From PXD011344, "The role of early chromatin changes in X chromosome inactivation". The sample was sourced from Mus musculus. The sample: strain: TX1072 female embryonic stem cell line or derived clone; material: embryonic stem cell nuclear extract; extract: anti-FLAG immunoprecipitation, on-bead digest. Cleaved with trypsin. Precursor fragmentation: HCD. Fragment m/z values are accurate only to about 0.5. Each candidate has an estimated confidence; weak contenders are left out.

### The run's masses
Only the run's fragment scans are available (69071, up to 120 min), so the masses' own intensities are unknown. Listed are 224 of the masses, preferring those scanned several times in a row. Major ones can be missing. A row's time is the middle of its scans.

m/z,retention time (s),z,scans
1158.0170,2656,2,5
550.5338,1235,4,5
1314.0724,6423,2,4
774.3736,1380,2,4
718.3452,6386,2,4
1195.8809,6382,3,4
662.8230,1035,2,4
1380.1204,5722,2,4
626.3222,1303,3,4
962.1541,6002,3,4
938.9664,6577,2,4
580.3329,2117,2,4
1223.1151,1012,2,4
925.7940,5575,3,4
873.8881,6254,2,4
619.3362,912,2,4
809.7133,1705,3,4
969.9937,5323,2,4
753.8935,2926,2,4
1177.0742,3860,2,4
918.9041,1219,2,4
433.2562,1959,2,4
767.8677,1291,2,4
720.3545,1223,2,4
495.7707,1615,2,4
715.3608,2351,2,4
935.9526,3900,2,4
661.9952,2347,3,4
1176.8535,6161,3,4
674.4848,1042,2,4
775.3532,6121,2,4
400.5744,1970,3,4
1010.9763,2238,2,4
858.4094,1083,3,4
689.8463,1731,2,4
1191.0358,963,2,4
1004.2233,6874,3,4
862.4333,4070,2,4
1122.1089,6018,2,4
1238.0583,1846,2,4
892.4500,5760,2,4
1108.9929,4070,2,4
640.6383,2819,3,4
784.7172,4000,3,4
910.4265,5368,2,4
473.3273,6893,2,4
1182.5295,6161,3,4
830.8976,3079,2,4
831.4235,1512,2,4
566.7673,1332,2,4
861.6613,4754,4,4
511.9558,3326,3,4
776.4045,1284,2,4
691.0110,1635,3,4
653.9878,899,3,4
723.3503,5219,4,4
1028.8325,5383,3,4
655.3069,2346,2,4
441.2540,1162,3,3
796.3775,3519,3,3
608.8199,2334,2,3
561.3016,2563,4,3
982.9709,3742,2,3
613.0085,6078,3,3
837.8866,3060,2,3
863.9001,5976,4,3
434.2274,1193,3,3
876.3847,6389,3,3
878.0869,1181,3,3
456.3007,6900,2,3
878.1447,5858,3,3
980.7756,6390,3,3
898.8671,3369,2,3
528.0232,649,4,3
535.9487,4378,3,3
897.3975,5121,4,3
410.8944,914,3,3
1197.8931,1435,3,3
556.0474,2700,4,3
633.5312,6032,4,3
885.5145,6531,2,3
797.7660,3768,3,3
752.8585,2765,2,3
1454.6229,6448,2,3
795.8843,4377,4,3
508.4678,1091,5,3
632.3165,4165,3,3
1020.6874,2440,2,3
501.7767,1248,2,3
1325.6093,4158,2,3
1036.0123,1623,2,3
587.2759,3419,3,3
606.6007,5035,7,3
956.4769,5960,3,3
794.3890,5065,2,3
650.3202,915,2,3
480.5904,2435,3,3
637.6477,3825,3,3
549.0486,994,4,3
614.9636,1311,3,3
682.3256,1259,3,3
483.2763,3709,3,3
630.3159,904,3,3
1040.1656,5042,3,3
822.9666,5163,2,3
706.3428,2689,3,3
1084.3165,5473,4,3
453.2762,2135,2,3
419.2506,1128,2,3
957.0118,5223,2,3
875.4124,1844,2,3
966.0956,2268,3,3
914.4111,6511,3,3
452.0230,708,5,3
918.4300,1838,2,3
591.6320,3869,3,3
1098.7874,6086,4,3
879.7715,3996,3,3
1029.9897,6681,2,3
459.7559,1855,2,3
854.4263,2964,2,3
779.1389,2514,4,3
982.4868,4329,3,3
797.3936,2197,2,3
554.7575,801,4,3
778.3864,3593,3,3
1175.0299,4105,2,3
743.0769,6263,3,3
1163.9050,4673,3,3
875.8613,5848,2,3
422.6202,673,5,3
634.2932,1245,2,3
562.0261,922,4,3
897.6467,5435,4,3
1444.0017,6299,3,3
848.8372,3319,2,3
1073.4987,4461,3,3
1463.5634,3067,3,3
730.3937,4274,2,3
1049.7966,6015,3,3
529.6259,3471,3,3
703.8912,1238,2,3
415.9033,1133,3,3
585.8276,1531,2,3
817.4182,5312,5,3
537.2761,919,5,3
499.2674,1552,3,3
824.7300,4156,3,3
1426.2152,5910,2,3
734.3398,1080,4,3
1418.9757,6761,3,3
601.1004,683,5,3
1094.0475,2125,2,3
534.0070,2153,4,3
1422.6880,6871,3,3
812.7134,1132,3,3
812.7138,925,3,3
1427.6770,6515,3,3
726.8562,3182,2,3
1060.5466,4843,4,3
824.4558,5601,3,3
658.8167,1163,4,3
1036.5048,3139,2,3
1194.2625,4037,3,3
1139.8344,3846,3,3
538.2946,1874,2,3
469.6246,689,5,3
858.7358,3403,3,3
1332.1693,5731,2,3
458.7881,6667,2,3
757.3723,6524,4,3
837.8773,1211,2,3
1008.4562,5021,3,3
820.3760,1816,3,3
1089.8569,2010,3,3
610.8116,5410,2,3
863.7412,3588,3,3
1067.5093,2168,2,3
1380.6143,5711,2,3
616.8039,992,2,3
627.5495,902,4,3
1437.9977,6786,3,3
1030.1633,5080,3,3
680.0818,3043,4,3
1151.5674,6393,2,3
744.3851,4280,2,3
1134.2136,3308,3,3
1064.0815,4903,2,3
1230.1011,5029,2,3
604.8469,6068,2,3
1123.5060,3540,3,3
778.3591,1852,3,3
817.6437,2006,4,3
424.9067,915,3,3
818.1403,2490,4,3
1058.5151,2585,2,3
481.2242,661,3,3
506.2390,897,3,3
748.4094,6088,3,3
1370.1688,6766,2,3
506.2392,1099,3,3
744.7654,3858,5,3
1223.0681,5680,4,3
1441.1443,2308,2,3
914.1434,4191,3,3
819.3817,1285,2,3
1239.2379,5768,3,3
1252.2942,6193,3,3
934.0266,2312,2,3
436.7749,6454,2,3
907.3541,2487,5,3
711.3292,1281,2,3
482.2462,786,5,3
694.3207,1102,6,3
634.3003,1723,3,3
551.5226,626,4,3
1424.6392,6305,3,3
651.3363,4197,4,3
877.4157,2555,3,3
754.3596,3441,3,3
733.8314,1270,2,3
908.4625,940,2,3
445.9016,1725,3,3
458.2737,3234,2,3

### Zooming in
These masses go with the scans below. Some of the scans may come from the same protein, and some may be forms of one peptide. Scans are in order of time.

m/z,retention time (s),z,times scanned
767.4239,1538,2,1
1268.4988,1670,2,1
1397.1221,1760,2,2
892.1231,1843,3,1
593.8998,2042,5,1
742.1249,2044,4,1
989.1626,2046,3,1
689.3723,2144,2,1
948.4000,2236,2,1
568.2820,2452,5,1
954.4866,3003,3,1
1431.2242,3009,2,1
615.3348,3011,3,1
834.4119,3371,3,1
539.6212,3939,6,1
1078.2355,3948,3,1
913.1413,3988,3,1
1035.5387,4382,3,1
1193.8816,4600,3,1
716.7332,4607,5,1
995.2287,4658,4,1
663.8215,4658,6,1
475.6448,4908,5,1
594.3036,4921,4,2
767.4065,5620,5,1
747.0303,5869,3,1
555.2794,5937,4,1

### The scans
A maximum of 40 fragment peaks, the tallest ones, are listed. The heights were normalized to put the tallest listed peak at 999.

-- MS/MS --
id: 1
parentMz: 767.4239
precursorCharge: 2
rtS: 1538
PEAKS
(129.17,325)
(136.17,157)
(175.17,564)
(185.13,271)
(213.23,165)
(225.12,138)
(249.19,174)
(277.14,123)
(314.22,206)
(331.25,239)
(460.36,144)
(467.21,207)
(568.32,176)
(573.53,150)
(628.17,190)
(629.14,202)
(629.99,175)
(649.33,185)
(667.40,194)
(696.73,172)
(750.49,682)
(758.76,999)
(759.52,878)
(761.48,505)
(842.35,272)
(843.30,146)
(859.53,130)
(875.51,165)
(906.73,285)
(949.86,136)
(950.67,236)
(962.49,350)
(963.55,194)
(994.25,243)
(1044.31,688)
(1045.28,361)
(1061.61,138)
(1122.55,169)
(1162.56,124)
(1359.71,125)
Ranking:
1. LYAGLKDLAEERR, 0.90
Protein: Spectrin beta chain, non-erythrocytic 1 (Sptbn1, Q62261)
Assigned peaks: 136.17: immonium Y, 175.17: y1, 249.19: a2, 277.14: b2, 314.22: y2-NH3, 331.25: y2, 460.36: y3, 758.76: prec-H2O^2, 761.48: b7, 1359.71: b12

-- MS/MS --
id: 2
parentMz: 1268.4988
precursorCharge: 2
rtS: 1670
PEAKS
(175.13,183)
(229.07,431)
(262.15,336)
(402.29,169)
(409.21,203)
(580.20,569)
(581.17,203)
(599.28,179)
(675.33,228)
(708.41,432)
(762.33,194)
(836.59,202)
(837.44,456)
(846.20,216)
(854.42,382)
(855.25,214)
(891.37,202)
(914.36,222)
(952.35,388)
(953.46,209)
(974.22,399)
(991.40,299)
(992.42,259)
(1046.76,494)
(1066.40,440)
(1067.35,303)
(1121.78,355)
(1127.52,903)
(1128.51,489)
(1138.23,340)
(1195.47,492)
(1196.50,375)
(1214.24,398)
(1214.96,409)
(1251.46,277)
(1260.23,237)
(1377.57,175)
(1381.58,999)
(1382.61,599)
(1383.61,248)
Ranking:
1. VEEDSDSETYGEENDEQGNFSR, 0.99
Protein: Cell death regulator Aven (Aven, Q9D9K3)
Assigned peaks: 175.13: y1, 229.07: b2, 262.15: y2, 409.21: y3, 580.20: y5, 581.17: y5+i, 675.33: b6, 708.41: y6, 762.33: b7, 837.44: y7, 891.37: b8, 952.35: y8, 953.46: y8+i, 1066.40: y9, 1067.35: y9+i, 1195.47: y10, 1196.50: y10+i, 1260.23: prec-NH3^2, 1381.58: y12, 1382.61: y12+i

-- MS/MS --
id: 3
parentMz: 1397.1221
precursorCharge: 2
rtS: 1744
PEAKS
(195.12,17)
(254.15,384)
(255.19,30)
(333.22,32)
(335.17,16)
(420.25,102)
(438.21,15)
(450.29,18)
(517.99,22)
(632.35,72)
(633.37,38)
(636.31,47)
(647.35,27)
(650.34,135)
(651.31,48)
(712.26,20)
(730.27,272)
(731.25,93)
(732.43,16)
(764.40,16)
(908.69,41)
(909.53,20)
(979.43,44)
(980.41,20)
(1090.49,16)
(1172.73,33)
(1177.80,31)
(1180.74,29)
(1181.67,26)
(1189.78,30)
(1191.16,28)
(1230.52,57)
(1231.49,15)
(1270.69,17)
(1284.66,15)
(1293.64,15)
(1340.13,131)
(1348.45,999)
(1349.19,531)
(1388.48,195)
Ranking:
1. RPPSPDPNTKVS[+79.9663]EEAESQQWDTSK, 0.55
2. RPPS[+79.9663]PDPNTKVSEEAESQQWDTSK, 0.10
3. RPPSPDPNTKVSEEAES[+79.9663]QQWDTSK, 0.10
These differ only in where the modification sits.
Protein: Spectrin beta chain, non-erythrocytic 1 (Sptbn1, Q62261), if the peptide is right
Assigned peaks under the best match: 254.15: b2, 333.22: b3-H2O, 335.17: y3, 420.25: b4-H2O, 450.29: y4, 632.35: b6-H2O, 636.31: y5, 650.34: b6, 651.31: b6+i, 730.27: b7-NH3, 731.25: b7-NH3+i, 764.40: y6, 979.43: y8, 980.41: y8+i, 1189.78: b11, 1348.45: prec-H3PO4^2, 1388.48: prec-H2O^2

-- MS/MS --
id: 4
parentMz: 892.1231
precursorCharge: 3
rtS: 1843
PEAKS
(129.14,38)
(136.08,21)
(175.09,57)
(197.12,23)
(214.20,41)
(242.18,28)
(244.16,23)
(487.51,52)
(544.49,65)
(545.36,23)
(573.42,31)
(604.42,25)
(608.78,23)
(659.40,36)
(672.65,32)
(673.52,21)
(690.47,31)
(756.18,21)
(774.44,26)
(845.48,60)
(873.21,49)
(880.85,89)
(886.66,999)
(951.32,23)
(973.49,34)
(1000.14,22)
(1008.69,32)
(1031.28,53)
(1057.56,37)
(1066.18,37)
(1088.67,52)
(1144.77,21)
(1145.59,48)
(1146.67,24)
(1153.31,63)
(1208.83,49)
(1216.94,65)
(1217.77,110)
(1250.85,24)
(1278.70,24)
Ranking:
1. QLQEDAARLQAAYAGDKADDIQKR, 0.99
Protein: Spectrin beta chain, non-erythrocytic 1 (Sptbn1, Q62261)
Assigned peaks: 136.08: immonium Y, 175.09: y1, 214.20: a2, 242.18: b2, 487.51: y8^2, 544.49: y4, 545.36: y4+i, 573.42: y10^2, 659.40: y5, 690.47: y12^2, 774.44: y6, 845.48: y7, 973.49: y8, 1031.28: y19^2, 1066.18: b20^2, 1145.59: y10, 1146.67: y10+i, 1153.31: y21^2, 1250.85: b23^2, 1278.70: b12-NH3

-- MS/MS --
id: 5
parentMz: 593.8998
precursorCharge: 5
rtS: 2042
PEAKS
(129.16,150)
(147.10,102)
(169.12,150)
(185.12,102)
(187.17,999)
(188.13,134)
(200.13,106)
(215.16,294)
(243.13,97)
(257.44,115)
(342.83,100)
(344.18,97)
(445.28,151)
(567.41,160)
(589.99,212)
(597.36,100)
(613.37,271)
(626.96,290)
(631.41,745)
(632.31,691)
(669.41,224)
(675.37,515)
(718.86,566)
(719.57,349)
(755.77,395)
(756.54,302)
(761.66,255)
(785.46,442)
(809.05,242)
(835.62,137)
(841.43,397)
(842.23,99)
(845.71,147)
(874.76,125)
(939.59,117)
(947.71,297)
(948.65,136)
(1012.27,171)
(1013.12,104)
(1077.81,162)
Ranking:
1. TLETPAAQMEGFLNRKHEWEAHNKK, 0.99
Protein: Spectrin beta chain, non-erythrocytic 1 (Sptbn1, Q62261)
Assigned peaks: 129.16: y1-H2O, 147.10: y1, 187.17: a2, 215.16: b2, 342.83: b7^2, 344.18: b3, 445.28: b4, 589.99: y9^2, 597.36: y5, 613.37: b6, 675.37: y16^3, 718.86: y17^3, 761.66: y18^3, 785.46: y19^3, 809.05: y20^3, 841.43: y21^3, 845.71: y13^2, 947.71: y15^2, 1012.27: y16^2, 1077.81: y17^2

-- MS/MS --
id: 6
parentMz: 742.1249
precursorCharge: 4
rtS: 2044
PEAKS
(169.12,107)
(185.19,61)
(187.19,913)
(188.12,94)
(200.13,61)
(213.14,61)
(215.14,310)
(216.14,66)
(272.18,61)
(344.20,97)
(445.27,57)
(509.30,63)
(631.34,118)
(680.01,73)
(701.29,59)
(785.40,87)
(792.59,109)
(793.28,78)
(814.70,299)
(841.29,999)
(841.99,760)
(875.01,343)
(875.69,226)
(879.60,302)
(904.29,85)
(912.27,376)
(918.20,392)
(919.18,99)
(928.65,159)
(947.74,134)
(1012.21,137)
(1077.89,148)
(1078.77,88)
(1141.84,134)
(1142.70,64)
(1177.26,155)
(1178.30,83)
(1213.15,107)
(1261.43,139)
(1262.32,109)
The same neutral mass as scan 5, at another charge and at about the same time. Shared peaks include scan 5's b2, b3, b4, y15^2, y16^2, y17^2, y19^3 and y21^3.
Ranking:
1. TLETPAAQMEGFLNRKHEWEAHNKK, 0.99
Protein: Spectrin beta chain, non-erythrocytic 1 (Sptbn1, Q62261)
Assigned peaks: 187.19: a2, 215.14: b2, 344.20: b3, 445.27: b4, 509.30: y4-NH3, 785.40: y19^3, 841.29: y21^3, 875.01: y22^3, 912.27: y7, 918.20: y23^3, 947.74: y15^2, 1012.21: y16^2, 1077.89: y17^2, 1141.84: y18^2, 1177.26: y19^2, 1261.43: y21^2

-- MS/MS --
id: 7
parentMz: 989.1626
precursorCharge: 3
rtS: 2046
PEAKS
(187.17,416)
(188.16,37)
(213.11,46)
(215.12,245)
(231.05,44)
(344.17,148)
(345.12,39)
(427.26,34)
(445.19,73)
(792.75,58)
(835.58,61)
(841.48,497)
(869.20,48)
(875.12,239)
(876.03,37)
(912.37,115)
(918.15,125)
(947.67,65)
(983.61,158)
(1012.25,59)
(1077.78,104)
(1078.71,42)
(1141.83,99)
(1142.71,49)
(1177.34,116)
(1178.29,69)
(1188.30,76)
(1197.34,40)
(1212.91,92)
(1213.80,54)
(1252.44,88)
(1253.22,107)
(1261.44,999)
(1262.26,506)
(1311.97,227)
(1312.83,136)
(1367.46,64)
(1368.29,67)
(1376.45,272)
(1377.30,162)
Same neutral mass as scan 5, in a different charge state and at about the same time. Shared peaks include scan 5's b2, b3, b4, y15^2, y16^2, y17^2 and y21^3.
Ranking:
1. TLETPAAQMEGFLNRKHEWEAHNKK, 0.90
Protein: Spectrin beta chain, non-erythrocytic 1 (Sptbn1, Q62261)
Assigned peaks: 187.17: a2, 215.12: b2, 344.17: b3, 427.26: b4-H2O, 445.19: b4, 841.48: y21^3, 875.12: y22^3, 912.37: y7, 918.15: y23^3, 947.67: y15^2, 1012.25: y16^2, 1077.78: y17^2, 1141.83: y18^2, 1177.34: y19^2, 1212.91: y20^2, 1261.44: y21^2, 1311.97: y22^2, 1376.45: y23^2

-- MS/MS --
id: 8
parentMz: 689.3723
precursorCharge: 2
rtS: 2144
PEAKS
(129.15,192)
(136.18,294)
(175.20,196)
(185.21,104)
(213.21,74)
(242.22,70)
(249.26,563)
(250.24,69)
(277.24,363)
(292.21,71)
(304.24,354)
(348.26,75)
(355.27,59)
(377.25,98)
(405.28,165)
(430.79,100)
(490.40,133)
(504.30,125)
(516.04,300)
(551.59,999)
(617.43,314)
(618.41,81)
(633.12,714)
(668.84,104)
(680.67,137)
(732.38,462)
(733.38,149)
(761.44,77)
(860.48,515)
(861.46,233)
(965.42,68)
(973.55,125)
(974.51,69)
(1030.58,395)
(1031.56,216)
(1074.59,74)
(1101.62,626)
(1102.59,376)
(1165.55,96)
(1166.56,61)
Against scan 1, this peptide measures about 156.10 Da lighter. The peaks in common include that scan's b2, b7 and y1. Shifted by that mass: that scan's y3 to 304.24 (y2 here).
Ranking:
1. LYAGLKDLAEER, 0.99
Protein: Spectrin beta chain, non-erythrocytic 1 (Sptbn1, Q62261)
Assigned peaks: 136.18: immonium Y, 175.20: y1, 249.26: a2, 277.24: b2, 304.24: y2, 348.26: b3, 377.25: a4, 405.28: b4, 430.79: y7^2, 490.40: a5, 504.30: y4, 516.04: y9^2, 551.59: y10^2, 617.43: y5, 618.41: y5+i, 633.12: y11^2, 680.67: prec-H2O^2, 732.38: y6, 733.38: y6+i, 761.44: b7, 860.48: y7, 861.46: y7+i, 973.55: y8, 974.51: y8+i, 1030.58: y9, 1031.56: y9+i, 1074.59: b10, 1101.62: y10, 1102.59: y10+i

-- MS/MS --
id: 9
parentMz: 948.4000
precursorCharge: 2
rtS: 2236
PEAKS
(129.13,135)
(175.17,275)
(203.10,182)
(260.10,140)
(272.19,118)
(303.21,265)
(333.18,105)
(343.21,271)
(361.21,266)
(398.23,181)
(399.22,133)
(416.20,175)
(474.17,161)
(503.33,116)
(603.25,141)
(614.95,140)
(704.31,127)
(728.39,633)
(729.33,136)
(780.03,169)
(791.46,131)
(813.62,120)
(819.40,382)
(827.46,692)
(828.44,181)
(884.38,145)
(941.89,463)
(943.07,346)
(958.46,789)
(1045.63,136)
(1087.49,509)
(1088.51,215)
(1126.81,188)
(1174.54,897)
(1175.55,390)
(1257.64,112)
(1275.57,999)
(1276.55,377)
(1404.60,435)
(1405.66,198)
Ranking:
1. MAGTMETSEMVN[-17.0265]GAAEQR, 0.70
Protein: Spectrin beta chain, non-erythrocytic 1 (Sptbn1, Q62261), if the peptide is right
Assigned peaks: 175.17: y1, 203.10: b2, 260.10: b3, 303.21: y2, 333.18: a4, 343.21: b4-H2O, 361.21: b4, 474.17: b5-H2O, 503.33: y4, 603.25: b6-H2O, 704.31: b7-H2O, 728.39: y7, 729.33: y7+i, 791.46: b8-H2O, 827.46: y8, 828.44: y8+i, 958.46: y9, 1087.49: y10, 1088.51: y10+i, 1174.54: y11, 1175.55: y11+i, 1257.64: y12-H2O, 1275.57: y12, 1276.55: y12+i, 1404.60: y13, 1405.66: y13+i

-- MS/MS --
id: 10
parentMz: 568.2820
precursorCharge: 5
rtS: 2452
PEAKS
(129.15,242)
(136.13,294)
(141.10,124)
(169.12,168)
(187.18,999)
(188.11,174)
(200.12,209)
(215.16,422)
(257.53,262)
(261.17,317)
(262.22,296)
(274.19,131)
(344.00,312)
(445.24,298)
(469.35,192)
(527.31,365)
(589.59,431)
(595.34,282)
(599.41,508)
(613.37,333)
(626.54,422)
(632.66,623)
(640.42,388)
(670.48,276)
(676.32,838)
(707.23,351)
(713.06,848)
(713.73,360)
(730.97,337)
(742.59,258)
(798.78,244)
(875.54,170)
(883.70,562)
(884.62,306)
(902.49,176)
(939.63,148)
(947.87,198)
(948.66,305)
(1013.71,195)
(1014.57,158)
Relative to scan 5, the neutral mass is about 128.09 Da lighter. Shared peaks include scan 5's b2, b4 and b6. Moved by the same mass, divided by the ion's charge: scan 5's y5 to 469.35 (y4 here), y15^2 to 883.70 (y14^2 here), y16^2 to 947.87 (y15^2 here), y16^3 to 632.66 (y15^3 here), y17^2 to 1013.71 (y16^2 here).
Ranking:
1. TLETPAAQMEGFLNRKHEWEAHNK, 0.99
Protein: Spectrin beta chain, non-erythrocytic 1 (Sptbn1, Q62261)
Assigned peaks: 129.15: y1-H2O, 187.18: a2, 215.16: b2, 261.17: y2, 445.24: b4, 469.35: y4, 589.59: y14^3, 595.34: b6-H2O, 613.37: b6, 632.66: y15^3, 676.32: y16^3, 742.59: y18^3, 798.78: y20^3, 883.70: y14^2, 947.87: y15^2, 1013.71: y16^2

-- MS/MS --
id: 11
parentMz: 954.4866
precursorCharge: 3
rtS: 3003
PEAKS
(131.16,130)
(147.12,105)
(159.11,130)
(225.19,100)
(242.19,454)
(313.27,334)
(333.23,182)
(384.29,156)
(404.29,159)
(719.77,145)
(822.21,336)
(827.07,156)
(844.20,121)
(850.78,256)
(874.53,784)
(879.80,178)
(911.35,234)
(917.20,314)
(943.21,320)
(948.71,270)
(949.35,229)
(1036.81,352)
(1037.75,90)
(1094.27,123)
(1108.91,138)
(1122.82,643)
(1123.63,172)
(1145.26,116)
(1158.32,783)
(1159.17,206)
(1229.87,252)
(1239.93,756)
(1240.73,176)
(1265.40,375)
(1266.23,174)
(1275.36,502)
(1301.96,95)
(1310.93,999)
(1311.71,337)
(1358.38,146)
Ranking:
1. LQAAYAGDKADDIQKRENEVLEAWK, 0.99
Protein: Spectrin beta chain, non-erythrocytic 1 (Sptbn1, Q62261)
Assigned peaks: 147.12: y1, 159.11: immonium W, 225.19: b2-NH3, 242.19: b2, 313.27: b3, 333.23: y2, 384.29: b4, 404.29: y3, 822.21: y13^2, 827.07: y21^3, 850.78: y22^3, 874.53: y7, 879.80: y14^2, 917.20: y24^3, 948.71: prec-H2O^3, 1036.81: y17^2, 1094.27: y18^2, 1108.91: b20^2, 1122.82: y19^2, 1158.32: y20^2, 1229.87: b22^2, 1239.93: y21^2, 1265.40: b23^2, 1275.36: y22^2, 1301.96: y23-H2O^2, 1310.93: y23^2, 1358.38: b24^2

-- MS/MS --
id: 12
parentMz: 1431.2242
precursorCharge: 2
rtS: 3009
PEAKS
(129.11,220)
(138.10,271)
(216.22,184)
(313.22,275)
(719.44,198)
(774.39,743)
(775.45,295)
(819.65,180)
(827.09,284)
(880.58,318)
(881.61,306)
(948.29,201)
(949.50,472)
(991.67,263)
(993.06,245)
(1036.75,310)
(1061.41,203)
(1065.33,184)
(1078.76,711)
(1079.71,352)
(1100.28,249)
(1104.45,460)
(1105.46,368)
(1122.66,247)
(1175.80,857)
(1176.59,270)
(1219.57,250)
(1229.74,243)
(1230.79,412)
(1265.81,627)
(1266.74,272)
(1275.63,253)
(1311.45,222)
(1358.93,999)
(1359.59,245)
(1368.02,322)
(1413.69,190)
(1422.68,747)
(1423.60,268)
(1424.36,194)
The same neutral mass as scan 11, in a different charge state and at about the same time. Recurring here: that scan's b3, b22^2, y17^2, y19^2 and y22^2.
Ranking:
1. LQAAYAGDKADDIQKRENEVLEAWK, 0.90
Protein: Spectrin beta chain, non-erythrocytic 1 (Sptbn1, Q62261)
Assigned peaks: 129.11: y1-H2O, 313.22: b3, 1036.75: y17^2, 1104.45: b11, 1105.46: b11+i, 1122.66: y19^2, 1219.57: b12, 1229.74: b22^2, 1230.79: y21-H2O^2, 1275.63: y22^2, 1422.68: prec-H2O^2

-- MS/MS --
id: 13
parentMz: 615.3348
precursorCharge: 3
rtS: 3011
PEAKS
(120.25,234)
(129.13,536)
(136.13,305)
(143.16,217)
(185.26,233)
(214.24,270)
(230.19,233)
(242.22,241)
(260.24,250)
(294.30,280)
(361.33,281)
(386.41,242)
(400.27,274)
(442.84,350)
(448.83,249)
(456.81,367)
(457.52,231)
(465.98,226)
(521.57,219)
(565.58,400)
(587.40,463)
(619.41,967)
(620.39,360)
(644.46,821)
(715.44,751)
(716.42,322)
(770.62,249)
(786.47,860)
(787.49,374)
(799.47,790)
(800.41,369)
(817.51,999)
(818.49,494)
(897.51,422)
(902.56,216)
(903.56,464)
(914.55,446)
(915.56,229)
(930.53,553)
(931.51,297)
Ranking:
1. IRDSFPTLQAAGPETKL, 0.99
Protein: StAR-related lipid transfer protein 8 (Stard8, Q8K031)
Assigned peaks: 120.25: immonium F, 242.22: a2 or y2-H2O, 260.24: y2, 294.30: y5^2, 361.33: y3, 448.83: y9-H2O^2, 456.81: b8-H2O^2, 465.98: b8^2, 565.58: b10^2, 587.40: y5, 619.41: b5, 620.39: b5+i, 644.46: y6, 715.44: y7, 786.47: y8, 787.49: y8+i, 799.47: b7-H2O, 800.41: b7-H2O+i, 817.51: b7, 818.49: b7+i, 914.55: y9, 915.56: y9+i, 930.53: b8, 931.51: b8+i

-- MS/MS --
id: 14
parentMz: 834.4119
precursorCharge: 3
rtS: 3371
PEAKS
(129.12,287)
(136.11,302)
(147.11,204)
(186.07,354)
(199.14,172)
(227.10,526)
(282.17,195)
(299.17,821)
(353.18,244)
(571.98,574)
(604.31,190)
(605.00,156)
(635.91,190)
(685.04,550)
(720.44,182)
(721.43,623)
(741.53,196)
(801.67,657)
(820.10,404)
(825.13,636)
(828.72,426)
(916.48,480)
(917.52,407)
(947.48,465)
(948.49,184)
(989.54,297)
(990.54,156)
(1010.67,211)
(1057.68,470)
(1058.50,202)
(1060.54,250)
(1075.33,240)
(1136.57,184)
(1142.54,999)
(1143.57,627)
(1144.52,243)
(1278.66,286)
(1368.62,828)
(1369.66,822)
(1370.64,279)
Ranking:
1. [-17.0265]-QLQEDAARLQAAYAGDKADDIQK, 0.90
Protein: Spectrin beta chain, non-erythrocytic 1 (Sptbn1, Q62261)
Assigned peaks: 129.12: y1-H2O, 136.11: immonium Y, 147.11: y1, 353.18: b3, 604.31: b11^2, 635.91: y18^3, 721.43: b13^2, 828.72: prec-H2O^3, 989.54: y9, 1010.67: y19^2, 1057.68: b20^2, 1060.54: y10, 1075.33: y20^2, 1136.57: b10, 1278.66: b12

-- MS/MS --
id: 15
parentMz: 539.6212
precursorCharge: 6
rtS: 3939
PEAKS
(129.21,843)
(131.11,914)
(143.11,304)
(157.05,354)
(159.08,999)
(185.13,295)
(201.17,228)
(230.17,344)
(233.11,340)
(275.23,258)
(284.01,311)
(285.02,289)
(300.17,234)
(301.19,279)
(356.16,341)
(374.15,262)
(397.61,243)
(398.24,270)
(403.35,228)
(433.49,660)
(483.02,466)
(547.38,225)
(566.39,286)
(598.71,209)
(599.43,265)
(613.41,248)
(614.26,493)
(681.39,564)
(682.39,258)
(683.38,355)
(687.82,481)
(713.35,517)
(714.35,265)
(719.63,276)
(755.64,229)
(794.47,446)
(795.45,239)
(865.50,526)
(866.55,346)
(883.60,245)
Ranking:
1. SAASGIPYHSEVPVSLKEAICEVALDYKKK, 0.99
Protein: Spectrin beta chain, non-erythrocytic 1 (Sptbn1, Q62261)
Assigned peaks: 131.11: a2, 159.08: b2, 230.17: b3, 275.23: y2, 300.17: b4-NH3, 356.16: b5-H2O, 374.15: b5, 398.24: y6^2, 403.35: y3, 433.49: y7^2, 483.02: y8^2, 547.38: y9^2, 566.39: y4, 613.41: y16^3, 681.39: y5, 682.39: y5+i, 755.64: y13^2, 794.47: y6, 795.45: y6+i, 865.50: y7, 866.55: y7+i

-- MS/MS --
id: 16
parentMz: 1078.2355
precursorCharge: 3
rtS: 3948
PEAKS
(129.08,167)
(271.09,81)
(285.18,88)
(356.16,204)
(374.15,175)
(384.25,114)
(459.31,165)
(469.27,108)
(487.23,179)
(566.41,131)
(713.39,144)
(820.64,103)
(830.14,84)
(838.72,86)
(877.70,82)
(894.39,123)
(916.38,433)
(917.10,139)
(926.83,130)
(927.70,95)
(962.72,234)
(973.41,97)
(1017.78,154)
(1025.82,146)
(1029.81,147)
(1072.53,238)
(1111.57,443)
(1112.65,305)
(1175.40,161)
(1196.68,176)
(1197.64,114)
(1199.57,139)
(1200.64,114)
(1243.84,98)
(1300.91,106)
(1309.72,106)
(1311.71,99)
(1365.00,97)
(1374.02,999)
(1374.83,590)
Ranking:
1. SAASGIPYHSEVPVSLKEAICEVALDYKKK, 0.90
Protein: Spectrin beta chain, non-erythrocytic 1 (Sptbn1, Q62261)
Assigned peaks: 129.08: y1-H2O, 356.16: b5-H2O, 374.15: b5, 469.27: b6-H2O, 487.23: b6, 566.41: y4, 916.38: y24^3, 926.83: b18^2, 962.72: b19^2, 1017.78: y18^2, 1025.82: y28^3, 1029.81: b29^3, 1175.40: y21^2, 1196.68: y10, 1197.64: y10+i, 1199.57: b12, 1200.64: b12+i, 1243.84: y22^2, 1309.72: y11, 1374.02: y24^2

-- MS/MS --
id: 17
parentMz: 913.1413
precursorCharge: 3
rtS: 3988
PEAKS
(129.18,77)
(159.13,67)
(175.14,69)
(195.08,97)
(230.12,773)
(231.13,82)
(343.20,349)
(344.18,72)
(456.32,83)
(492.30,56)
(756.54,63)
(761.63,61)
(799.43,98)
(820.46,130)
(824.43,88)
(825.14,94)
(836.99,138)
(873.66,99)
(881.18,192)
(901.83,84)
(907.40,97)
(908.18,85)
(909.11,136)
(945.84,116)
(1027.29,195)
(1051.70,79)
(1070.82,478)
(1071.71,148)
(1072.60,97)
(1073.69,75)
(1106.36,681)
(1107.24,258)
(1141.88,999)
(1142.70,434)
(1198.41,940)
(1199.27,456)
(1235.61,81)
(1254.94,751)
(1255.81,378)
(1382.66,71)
Ranking:
1. TQILAASYELHKFYHDAKEIFGR, 0.99
Protein: Spectrin beta chain, non-erythrocytic 1 (Sptbn1, Q62261)
Assigned peaks: 175.14: y1, 230.12: b2, 343.20: b3, 456.32: b4, 492.30: y4, 761.63: y19^3, 799.43: y20^3, 820.46: y7, 824.43: y13^2 or b14-H2O^2, 836.99: y21^3, 873.66: y22-H2O^3, 881.18: y14^2, 901.83: b15^2, 907.40: prec-H2O^3, 945.84: y15^2, 1027.29: y16^2, 1070.82: y17^2, 1106.36: y18^2, 1141.88: y19^2, 1198.41: y20^2, 1235.61: y10, 1254.94: y21^2, 1382.66: y11

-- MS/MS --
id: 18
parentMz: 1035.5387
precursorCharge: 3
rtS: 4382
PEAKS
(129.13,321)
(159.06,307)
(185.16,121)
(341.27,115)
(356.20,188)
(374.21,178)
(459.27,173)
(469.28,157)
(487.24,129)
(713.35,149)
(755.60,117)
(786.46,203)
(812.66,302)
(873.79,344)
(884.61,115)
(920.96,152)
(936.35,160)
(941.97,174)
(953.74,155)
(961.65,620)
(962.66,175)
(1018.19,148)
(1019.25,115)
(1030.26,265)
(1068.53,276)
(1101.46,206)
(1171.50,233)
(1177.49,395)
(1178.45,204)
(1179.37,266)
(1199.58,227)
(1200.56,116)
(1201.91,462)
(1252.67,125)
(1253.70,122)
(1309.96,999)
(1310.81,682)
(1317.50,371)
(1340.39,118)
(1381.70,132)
Relative to scan 16, this peptide measures about 128.09 Da lighter. The peaks in common include scan 16's b5, b6 and b12. Shifted by that mass, divided by the ion's charge: scan 16's y10 to 1068.53 (y9 here), y24^2 to 1309.96 (y23^2 here), y24^3 to 873.79 (y23^3 here).
Ranking:
1. SAASGIPYHSEVPVSLKEAICEVALDYKK, 0.90
Protein: Spectrin beta chain, non-erythrocytic 1 (Sptbn1, Q62261)
Assigned peaks: 129.13: y1-H2O, 159.06: b2, 356.20: b5-H2O, 374.21: b5, 459.27: a6, 469.28: b6-H2O, 487.24: b6, 755.60: y13^2, 873.79: y23^3, 884.61: b9, 953.74: y17^2 or b19-H2O^2, 1068.53: y9, 1171.50: a12 or y21-NH3^2, 1199.58: b12, 1200.56: b12+i, 1252.67: y11, 1253.70: y11+i, 1309.96: y23^2, 1381.70: y12

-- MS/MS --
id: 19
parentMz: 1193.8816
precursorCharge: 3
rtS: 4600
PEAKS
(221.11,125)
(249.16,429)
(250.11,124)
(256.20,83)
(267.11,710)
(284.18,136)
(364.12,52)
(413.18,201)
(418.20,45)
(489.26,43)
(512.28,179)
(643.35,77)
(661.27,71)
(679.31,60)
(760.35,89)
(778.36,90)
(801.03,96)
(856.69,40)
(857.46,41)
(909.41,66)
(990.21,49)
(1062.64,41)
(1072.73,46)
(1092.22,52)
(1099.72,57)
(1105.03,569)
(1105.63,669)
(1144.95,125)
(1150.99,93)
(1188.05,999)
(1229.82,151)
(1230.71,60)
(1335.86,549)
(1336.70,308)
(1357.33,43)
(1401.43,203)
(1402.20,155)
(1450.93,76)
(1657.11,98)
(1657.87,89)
Ranking:
1. EHPWEVMPDLYFYRDPEEIEKEEQ[+0.9840]AAAEK, 0.15
2. EHPWEVMPDLYFYRDPEEIEKEEQAAAEK at M+1, 0.10
Protein: Small ribosomal subunit protein uS2 (Rpsa, P14206), if the peptide is right
Assigned peaks under the best match: 249.16: b2-H2O, 267.11: b2, 364.12: b3, 418.20: y4, 489.26: y5, 661.27: b5-H2O, 679.31: b5, 760.35: b6-H2O, 778.36: b6, 909.41: b7, 990.21: b15^2, 1092.22: y18^2, 1105.63: y27^3, 1150.99: y28^3, 1188.05: prec-H2O^3, 1229.82: y20^2 or y11-NH3, 1335.86: y22^2, 1401.43: y23^2, 1657.11: y27^2

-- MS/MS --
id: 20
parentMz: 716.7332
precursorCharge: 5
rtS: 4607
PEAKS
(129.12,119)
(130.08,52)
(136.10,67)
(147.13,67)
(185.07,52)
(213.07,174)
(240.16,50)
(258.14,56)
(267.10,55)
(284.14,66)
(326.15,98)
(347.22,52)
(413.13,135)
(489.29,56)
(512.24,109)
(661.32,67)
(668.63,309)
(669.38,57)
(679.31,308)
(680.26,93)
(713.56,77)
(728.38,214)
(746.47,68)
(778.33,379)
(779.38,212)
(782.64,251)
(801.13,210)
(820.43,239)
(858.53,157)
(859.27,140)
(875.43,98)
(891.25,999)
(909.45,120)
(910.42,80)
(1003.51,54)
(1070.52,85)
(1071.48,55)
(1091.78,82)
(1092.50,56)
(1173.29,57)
Ranking:
1. EHPWEVMPDLYFYRDPEEIEKEEQAAAEK at M+1, 0.65
2. EHPWEVMPDLYFYR[+0.9840]DPEEIEKEEQAAAEK, 0.25
Either deamidation, or the instrument picked a heavier isotope.
Protein: Small ribosomal subunit protein uS2 (Rpsa, P14206)
Assigned peaks under the best match: 129.12: y1-H2O, 136.10: immonium Y, 147.13: y1, 258.14: y2-H2O, 267.10: b2, 347.22: y3, 489.29: y5, 661.32: b5-H2O, 679.31: b5, 680.26: b5+i, 728.38: y7-H2O or y18^3, 746.47: y7, 778.33: b6, 779.38: b6+i, 782.64: y19^3, 801.13: y14^2, 820.43: y20^3, 858.53: y15^2 or y21^3, 875.43: y8, 891.25: y22^3, 909.45: b7, 910.42: b7+i, 1003.51: y9, 1091.78: y18^2, 1173.29: y19^2

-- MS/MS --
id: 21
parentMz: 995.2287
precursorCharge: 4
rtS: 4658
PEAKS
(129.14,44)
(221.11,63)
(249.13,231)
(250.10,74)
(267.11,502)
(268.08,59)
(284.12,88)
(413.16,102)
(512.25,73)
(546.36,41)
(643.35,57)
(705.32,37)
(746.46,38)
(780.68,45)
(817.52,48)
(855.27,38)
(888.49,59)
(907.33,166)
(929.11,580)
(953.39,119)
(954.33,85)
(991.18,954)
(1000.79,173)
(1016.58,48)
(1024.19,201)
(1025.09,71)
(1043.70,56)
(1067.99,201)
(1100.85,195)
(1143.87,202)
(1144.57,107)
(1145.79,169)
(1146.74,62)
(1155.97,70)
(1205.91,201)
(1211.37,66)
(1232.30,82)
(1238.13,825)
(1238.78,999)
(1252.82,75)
Ranking:
1. EHPWEVMPDLYFYRDPEEIEKEEQAAAEKAVTK, 0.99
Protein: Small ribosomal subunit protein uS2 (Rpsa, P14206)
Assigned peaks: 129.14: y1-H2O, 249.13: b2-H2O, 267.11: b2, 546.36: y5, 746.46: y7, 817.52: y8, 888.49: y9, 953.39: y24^3, 1000.79: y18^2, 1016.58: y10, 1024.19: y26^3, 1067.99: y27^3, 1100.85: y28^3, 1143.87: y29^3, 1145.79: y11, 1146.74: y11+i, 1205.91: y30^3, 1211.37: b30^3, 1232.30: y31-H2O^3 or y31-NH3^3, 1238.13: y31^3

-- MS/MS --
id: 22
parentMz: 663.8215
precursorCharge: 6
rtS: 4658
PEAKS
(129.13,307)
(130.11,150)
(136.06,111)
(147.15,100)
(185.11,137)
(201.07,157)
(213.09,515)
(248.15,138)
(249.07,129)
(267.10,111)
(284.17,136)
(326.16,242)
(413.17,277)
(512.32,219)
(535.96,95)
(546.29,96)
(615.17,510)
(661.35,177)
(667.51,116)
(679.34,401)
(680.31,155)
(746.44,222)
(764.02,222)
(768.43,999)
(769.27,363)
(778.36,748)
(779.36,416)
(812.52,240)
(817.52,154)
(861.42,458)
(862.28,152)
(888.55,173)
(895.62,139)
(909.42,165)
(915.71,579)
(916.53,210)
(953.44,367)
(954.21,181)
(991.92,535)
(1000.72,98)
The same neutral mass as scan 21, at another charge and at about the same time. Shared peaks include scan 21's b2, y5, y7, y8, y9, y18^2 and y24^3.
Ranking:
1. EHPWEVMPDLYFYRDPEEIEKEEQAAAEKAVTK, 0.99
Protein: Small ribosomal subunit protein uS2 (Rpsa, P14206)
Assigned peaks: 129.13: y1-H2O, 136.06: immonium Y, 147.15: y1, 248.15: y2, 267.10: b2, 546.29: y5, 667.51: y18^3, 679.34: b5, 680.31: b5+i, 746.44: y7, 778.36: b6, 779.36: b6+i, 817.52: y8, 861.42: y22^3, 888.55: y9, 909.42: b7, 915.71: y23^3, 953.44: y24^3, 1000.72: y18^2

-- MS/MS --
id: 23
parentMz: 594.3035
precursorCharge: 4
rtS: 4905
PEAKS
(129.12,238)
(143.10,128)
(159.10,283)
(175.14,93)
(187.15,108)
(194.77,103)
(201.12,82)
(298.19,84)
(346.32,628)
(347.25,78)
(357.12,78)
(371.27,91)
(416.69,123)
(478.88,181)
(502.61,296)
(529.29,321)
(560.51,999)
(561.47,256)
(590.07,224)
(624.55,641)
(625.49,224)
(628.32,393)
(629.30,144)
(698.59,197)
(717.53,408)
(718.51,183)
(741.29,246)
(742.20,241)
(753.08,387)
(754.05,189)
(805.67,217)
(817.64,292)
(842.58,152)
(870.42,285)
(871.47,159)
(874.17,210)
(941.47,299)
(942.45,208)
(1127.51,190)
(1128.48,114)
Ranking:
1. RENEVLEAWKSLLDACEGRR, 0.99
Protein: Spectrin beta chain, non-erythrocytic 1 (Sptbn1, Q62261)
Assigned peaks: 129.12: a1, 159.10: immonium W, 175.14: y1, 194.77: y3^2, 346.32: y6^2, 371.27: b6^2 or y3-NH3, 416.69: y11^3, 478.88: y12^3, 502.61: y13^3, 529.29: b4, 560.51: y10^2, 590.07: prec-H2O^4, 624.55: y11^2, 628.32: b5 or b10^2, 717.53: y12^2, 741.29: b6, 753.08: y13^2, 817.64: y14^2, 842.58: b14^2, 870.42: b7, 871.47: b7+i, 874.17: y15^2, 941.47: b8, 942.45: b8+i, 1127.51: b9, 1128.48: b9+i

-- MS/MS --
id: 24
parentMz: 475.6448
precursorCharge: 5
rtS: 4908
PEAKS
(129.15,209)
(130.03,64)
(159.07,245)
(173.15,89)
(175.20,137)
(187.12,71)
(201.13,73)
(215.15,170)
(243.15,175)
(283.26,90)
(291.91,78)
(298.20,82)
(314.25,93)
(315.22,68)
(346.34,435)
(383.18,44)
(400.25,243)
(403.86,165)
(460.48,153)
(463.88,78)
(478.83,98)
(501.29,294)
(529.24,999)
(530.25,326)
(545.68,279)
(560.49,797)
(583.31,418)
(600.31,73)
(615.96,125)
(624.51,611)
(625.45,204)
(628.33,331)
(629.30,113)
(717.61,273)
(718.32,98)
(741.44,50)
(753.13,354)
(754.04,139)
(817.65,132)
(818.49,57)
Same neutral mass as scan 23, in a different charge state and at about the same time. Recurring here: scan 23's y1, y6^2, y10^2, y11^2, y12^2, y12^3, y13^2 and y14^2.
Ranking:
1. RENEVLEAWKSLLDACEGRR, 0.99
Protein: Spectrin beta chain, non-erythrocytic 1 (Sptbn1, Q62261)
Assigned peaks: 129.15: a1, 159.07: immonium W, 175.20: y1, 314.25: y2-NH3, 346.34: y6^2, 383.18: b3-NH3, 400.25: b3, 403.86: y7^2, 460.48: y8^2, 478.83: y12^3, 501.29: a4, 529.24: b4, 530.25: b4+i, 545.68: y14^3, 560.49: y10^2, 583.31: y15^3, 600.31: a5, 624.51: y11^2, 628.33: b5 or b10^2, 717.61: y12^2, 741.44: b6, 753.13: y13^2, 817.65: y14^2

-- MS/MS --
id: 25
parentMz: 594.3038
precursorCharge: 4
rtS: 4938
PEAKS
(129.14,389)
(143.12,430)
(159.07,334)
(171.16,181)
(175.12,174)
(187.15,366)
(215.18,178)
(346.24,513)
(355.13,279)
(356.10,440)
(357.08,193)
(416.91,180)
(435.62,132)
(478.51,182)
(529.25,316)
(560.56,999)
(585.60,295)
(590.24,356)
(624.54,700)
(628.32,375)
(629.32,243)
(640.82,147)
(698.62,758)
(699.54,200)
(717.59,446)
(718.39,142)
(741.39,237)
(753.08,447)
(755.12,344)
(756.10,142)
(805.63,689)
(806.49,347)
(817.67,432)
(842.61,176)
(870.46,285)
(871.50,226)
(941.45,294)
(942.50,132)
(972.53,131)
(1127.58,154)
The same precursor as scan 23. The peaks in common include scan 23's y1, y6^2, y10^2, y11^2, y11^3, y12^2, y13^2 and y14^2.
Ranking:
1. RENEVLEAWKSLLDACEGRR, 0.99
Protein: Spectrin beta chain, non-erythrocytic 1 (Sptbn1, Q62261)
Assigned peaks: 129.14: a1, 159.07: immonium W, 175.12: y1, 346.24: y6^2, 416.91: y11^3, 435.62: b7^2, 529.25: b4, 560.56: y10^2, 585.60: b15^3, 624.54: y11^2, 628.32: b5 or b10^2, 717.59: y12^2, 741.39: b6, 753.08: y13^2, 817.67: y14^2, 842.61: b14^2, 870.46: b7, 941.45: b8, 942.50: b8+i, 1127.58: b9

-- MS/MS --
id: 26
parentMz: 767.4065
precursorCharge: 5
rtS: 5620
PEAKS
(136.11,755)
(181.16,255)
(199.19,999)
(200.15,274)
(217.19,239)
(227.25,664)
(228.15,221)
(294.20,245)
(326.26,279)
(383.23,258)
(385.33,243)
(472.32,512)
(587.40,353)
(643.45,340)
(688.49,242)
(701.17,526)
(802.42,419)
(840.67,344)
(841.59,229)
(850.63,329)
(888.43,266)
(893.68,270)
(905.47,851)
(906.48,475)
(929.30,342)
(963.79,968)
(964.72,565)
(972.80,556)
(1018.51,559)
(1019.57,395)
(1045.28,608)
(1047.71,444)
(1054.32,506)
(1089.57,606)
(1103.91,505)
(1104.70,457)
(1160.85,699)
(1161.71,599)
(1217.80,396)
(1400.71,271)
Ranking:
1. LLVVTDPRADHQPLTEASYVNLPTIALCNTDSPLR, 0.99
Protein: Small ribosomal subunit protein uS2 (Rpsa, P14206)
Assigned peaks: 136.11: immonium Y, 199.19: a2, 227.25: b2, 294.20: y5^2, 326.26: b3, 385.33: y3, 472.32: y4, 587.40: y5, 688.49: y6, 701.17: y13^2, 802.42: y7, 888.43: y8-NH3, 893.68: b16^2, 905.47: y8, 906.48: y8+i, 929.30: b17^2, 963.79: b18-H2O^2, 972.80: b18^2, 1018.51: y9, 1019.57: y9+i, 1045.28: b19-H2O^2, 1054.32: b19^2, 1089.57: y10, 1103.91: b20^2, 1160.85: b21^2, 1400.71: y13

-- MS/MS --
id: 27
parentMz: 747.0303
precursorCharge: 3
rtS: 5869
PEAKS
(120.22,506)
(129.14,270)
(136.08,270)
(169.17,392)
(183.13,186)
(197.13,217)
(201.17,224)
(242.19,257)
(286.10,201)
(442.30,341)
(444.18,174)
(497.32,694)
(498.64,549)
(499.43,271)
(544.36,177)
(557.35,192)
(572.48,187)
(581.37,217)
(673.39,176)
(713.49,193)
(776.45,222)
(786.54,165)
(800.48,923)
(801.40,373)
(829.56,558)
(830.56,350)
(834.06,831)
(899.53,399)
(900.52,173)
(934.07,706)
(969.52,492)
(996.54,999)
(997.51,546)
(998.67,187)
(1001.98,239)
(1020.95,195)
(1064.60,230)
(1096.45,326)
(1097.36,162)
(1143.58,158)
Ranking:
1. LQAEDYNFDFPVSCLPGPVK, 0.99
Protein: Sphingomyelin phosphodiesterase 4 (Smpd4, Q6ZPR5)
Assigned peaks: 120.22: immonium F, 129.14: y1-H2O, 136.08: immonium Y, 242.19: b2, 442.30: b4, 497.32: y5, 498.64: y10^2, 557.35: b5, 572.48: y11^2, 713.49: y7, 800.48: y8, 801.40: y8+i, 899.53: y9, 900.52: y9+i, 996.54: y10, 1096.45: b9, 1097.36: b9+i, 1143.58: y11

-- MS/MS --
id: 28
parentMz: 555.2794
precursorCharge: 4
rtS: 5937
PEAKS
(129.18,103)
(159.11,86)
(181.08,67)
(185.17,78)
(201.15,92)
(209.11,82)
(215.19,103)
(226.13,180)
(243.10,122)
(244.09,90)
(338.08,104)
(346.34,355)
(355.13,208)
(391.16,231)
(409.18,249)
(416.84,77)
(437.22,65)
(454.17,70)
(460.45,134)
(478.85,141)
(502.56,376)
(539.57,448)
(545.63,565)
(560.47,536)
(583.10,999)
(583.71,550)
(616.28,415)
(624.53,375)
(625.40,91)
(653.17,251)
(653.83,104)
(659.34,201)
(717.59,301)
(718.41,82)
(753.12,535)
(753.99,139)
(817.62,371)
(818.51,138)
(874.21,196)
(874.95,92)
Compared with scan 23, the neutral mass is about 156.10 Da lighter. Shared peaks include that scan's y11^2, y11^3, y12^2, y12^3, y13^2, y13^3, y14^2 and y15^2.
Ranking:
1. ENEVLEAWKSLLDACEGRR, 0.99
Protein: Spectrin beta chain, non-erythrocytic 1 (Sptbn1, Q62261)
Assigned peaks: 159.11: immonium W, 226.13: b2-H2O, 346.34: y6^2, 355.13: b3-H2O, 416.84: y11^3, 454.17: b4-H2O, 460.45: y8^2, 478.85: y12^3, 502.56: y13^3, 545.63: y14^3, 560.47: y10^2, 583.10: y15^3, 616.28: y16^3, 624.53: y11^2, 659.34: y17^3, 717.59: y12^2, 753.12: y13^2, 817.62: y14^2, 874.21: y15^2

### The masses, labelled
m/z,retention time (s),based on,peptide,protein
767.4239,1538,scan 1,LYAGLKDLAEERR,Sptbn1
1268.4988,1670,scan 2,VEEDSDSETYGEENDEQGNFSR,Aven
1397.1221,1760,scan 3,RPPSPDPNTKVS[+79.9663]EEAESQQWDTSK (uncertain),"Sptbn1, if the peptide is right"
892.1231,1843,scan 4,QLQEDAARLQAAYAGDKADDIQKR,Sptbn1
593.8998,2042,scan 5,TLETPAAQMEGFLNRKHEWEAHNKK,Sptbn1
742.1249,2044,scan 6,TLETPAAQMEGFLNRKHEWEAHNKK,Sptbn1
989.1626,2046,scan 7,TLETPAAQMEGFLNRKHEWEAHNKK,Sptbn1
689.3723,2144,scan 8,LYAGLKDLAEER,Sptbn1
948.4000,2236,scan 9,MAGTMETSEMVN[-17.0265]GAAEQR (uncertain),"Sptbn1, if the peptide is right"
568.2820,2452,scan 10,TLETPAAQMEGFLNRKHEWEAHNK,Sptbn1
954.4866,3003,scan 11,LQAAYAGDKADDIQKRENEVLEAWK,Sptbn1
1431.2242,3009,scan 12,LQAAYAGDKADDIQKRENEVLEAWK,Sptbn1
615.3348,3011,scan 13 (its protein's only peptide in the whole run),IRDSFPTLQAAGPETKL,Stard8 (rests on one peptide)
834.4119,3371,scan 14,[-17.0265]-QLQEDAARLQAAYAGDKADDIQK,Sptbn1
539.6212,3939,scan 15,SAASGIPYHSEVPVSLKEAICEVALDYKKK,Sptbn1
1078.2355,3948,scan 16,SAASGIPYHSEVPVSLKEAICEVALDYKKK,Sptbn1
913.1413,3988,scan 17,TQILAASYELHKFYHDAKEIFGR,Sptbn1
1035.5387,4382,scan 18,SAASGIPYHSEVPVSLKEAICEVALDYKK,Sptbn1
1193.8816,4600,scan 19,EHPWEVMPDLYFYRDPEEIEKEEQ[+0.9840]AAAEK (only a guess),"Rpsa, if the peptide is right"
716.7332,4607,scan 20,EHPWEVMPDLYFYRDPEEIEKEEQAAAEK at M+1 (uncertain),Rpsa
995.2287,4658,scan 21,EHPWEVMPDLYFYRDPEEIEKEEQAAAEKAVTK,Rpsa
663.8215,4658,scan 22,EHPWEVMPDLYFYRDPEEIEKEEQAAAEKAVTK,Rpsa
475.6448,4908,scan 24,RENEVLEAWKSLLDACEGRR,Sptbn1
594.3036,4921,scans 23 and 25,RENEVLEAWKSLLDACEGRR,Sptbn1
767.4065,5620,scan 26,LLVVTDPRADHQPLTEASYVNLPTIALCNTDSPLR,Rpsa
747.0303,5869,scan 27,LQAEDYNFDFPVSCLPGPVK,Smpd4
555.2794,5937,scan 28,ENEVLEAWKSLLDACEGRR,Sptbn1

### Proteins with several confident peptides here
- Scans 1, 4, 5, 6, 7, 8, 10, 11, 12, 14, 15, 16, 17, 18, 23, 24, 25 and 28: 12 peptides of Spectrin beta chain, non-erythrocytic 1 (Sptbn1, Q62261). These scans cover residues 1679-1691, 1798-1820, 1862-1904, 2191-2215 and 2241-2270 of its 2363 residues. Scans 3 and 9 may belong here too.
- Scans 20, 21, 22 and 26: 3 peptides of Small ribosomal subunit protein uS2 (Rpsa, P14206). These scans cover residues 121-155 and 192-224 of its 295 residues. Scan 19 may belong here too.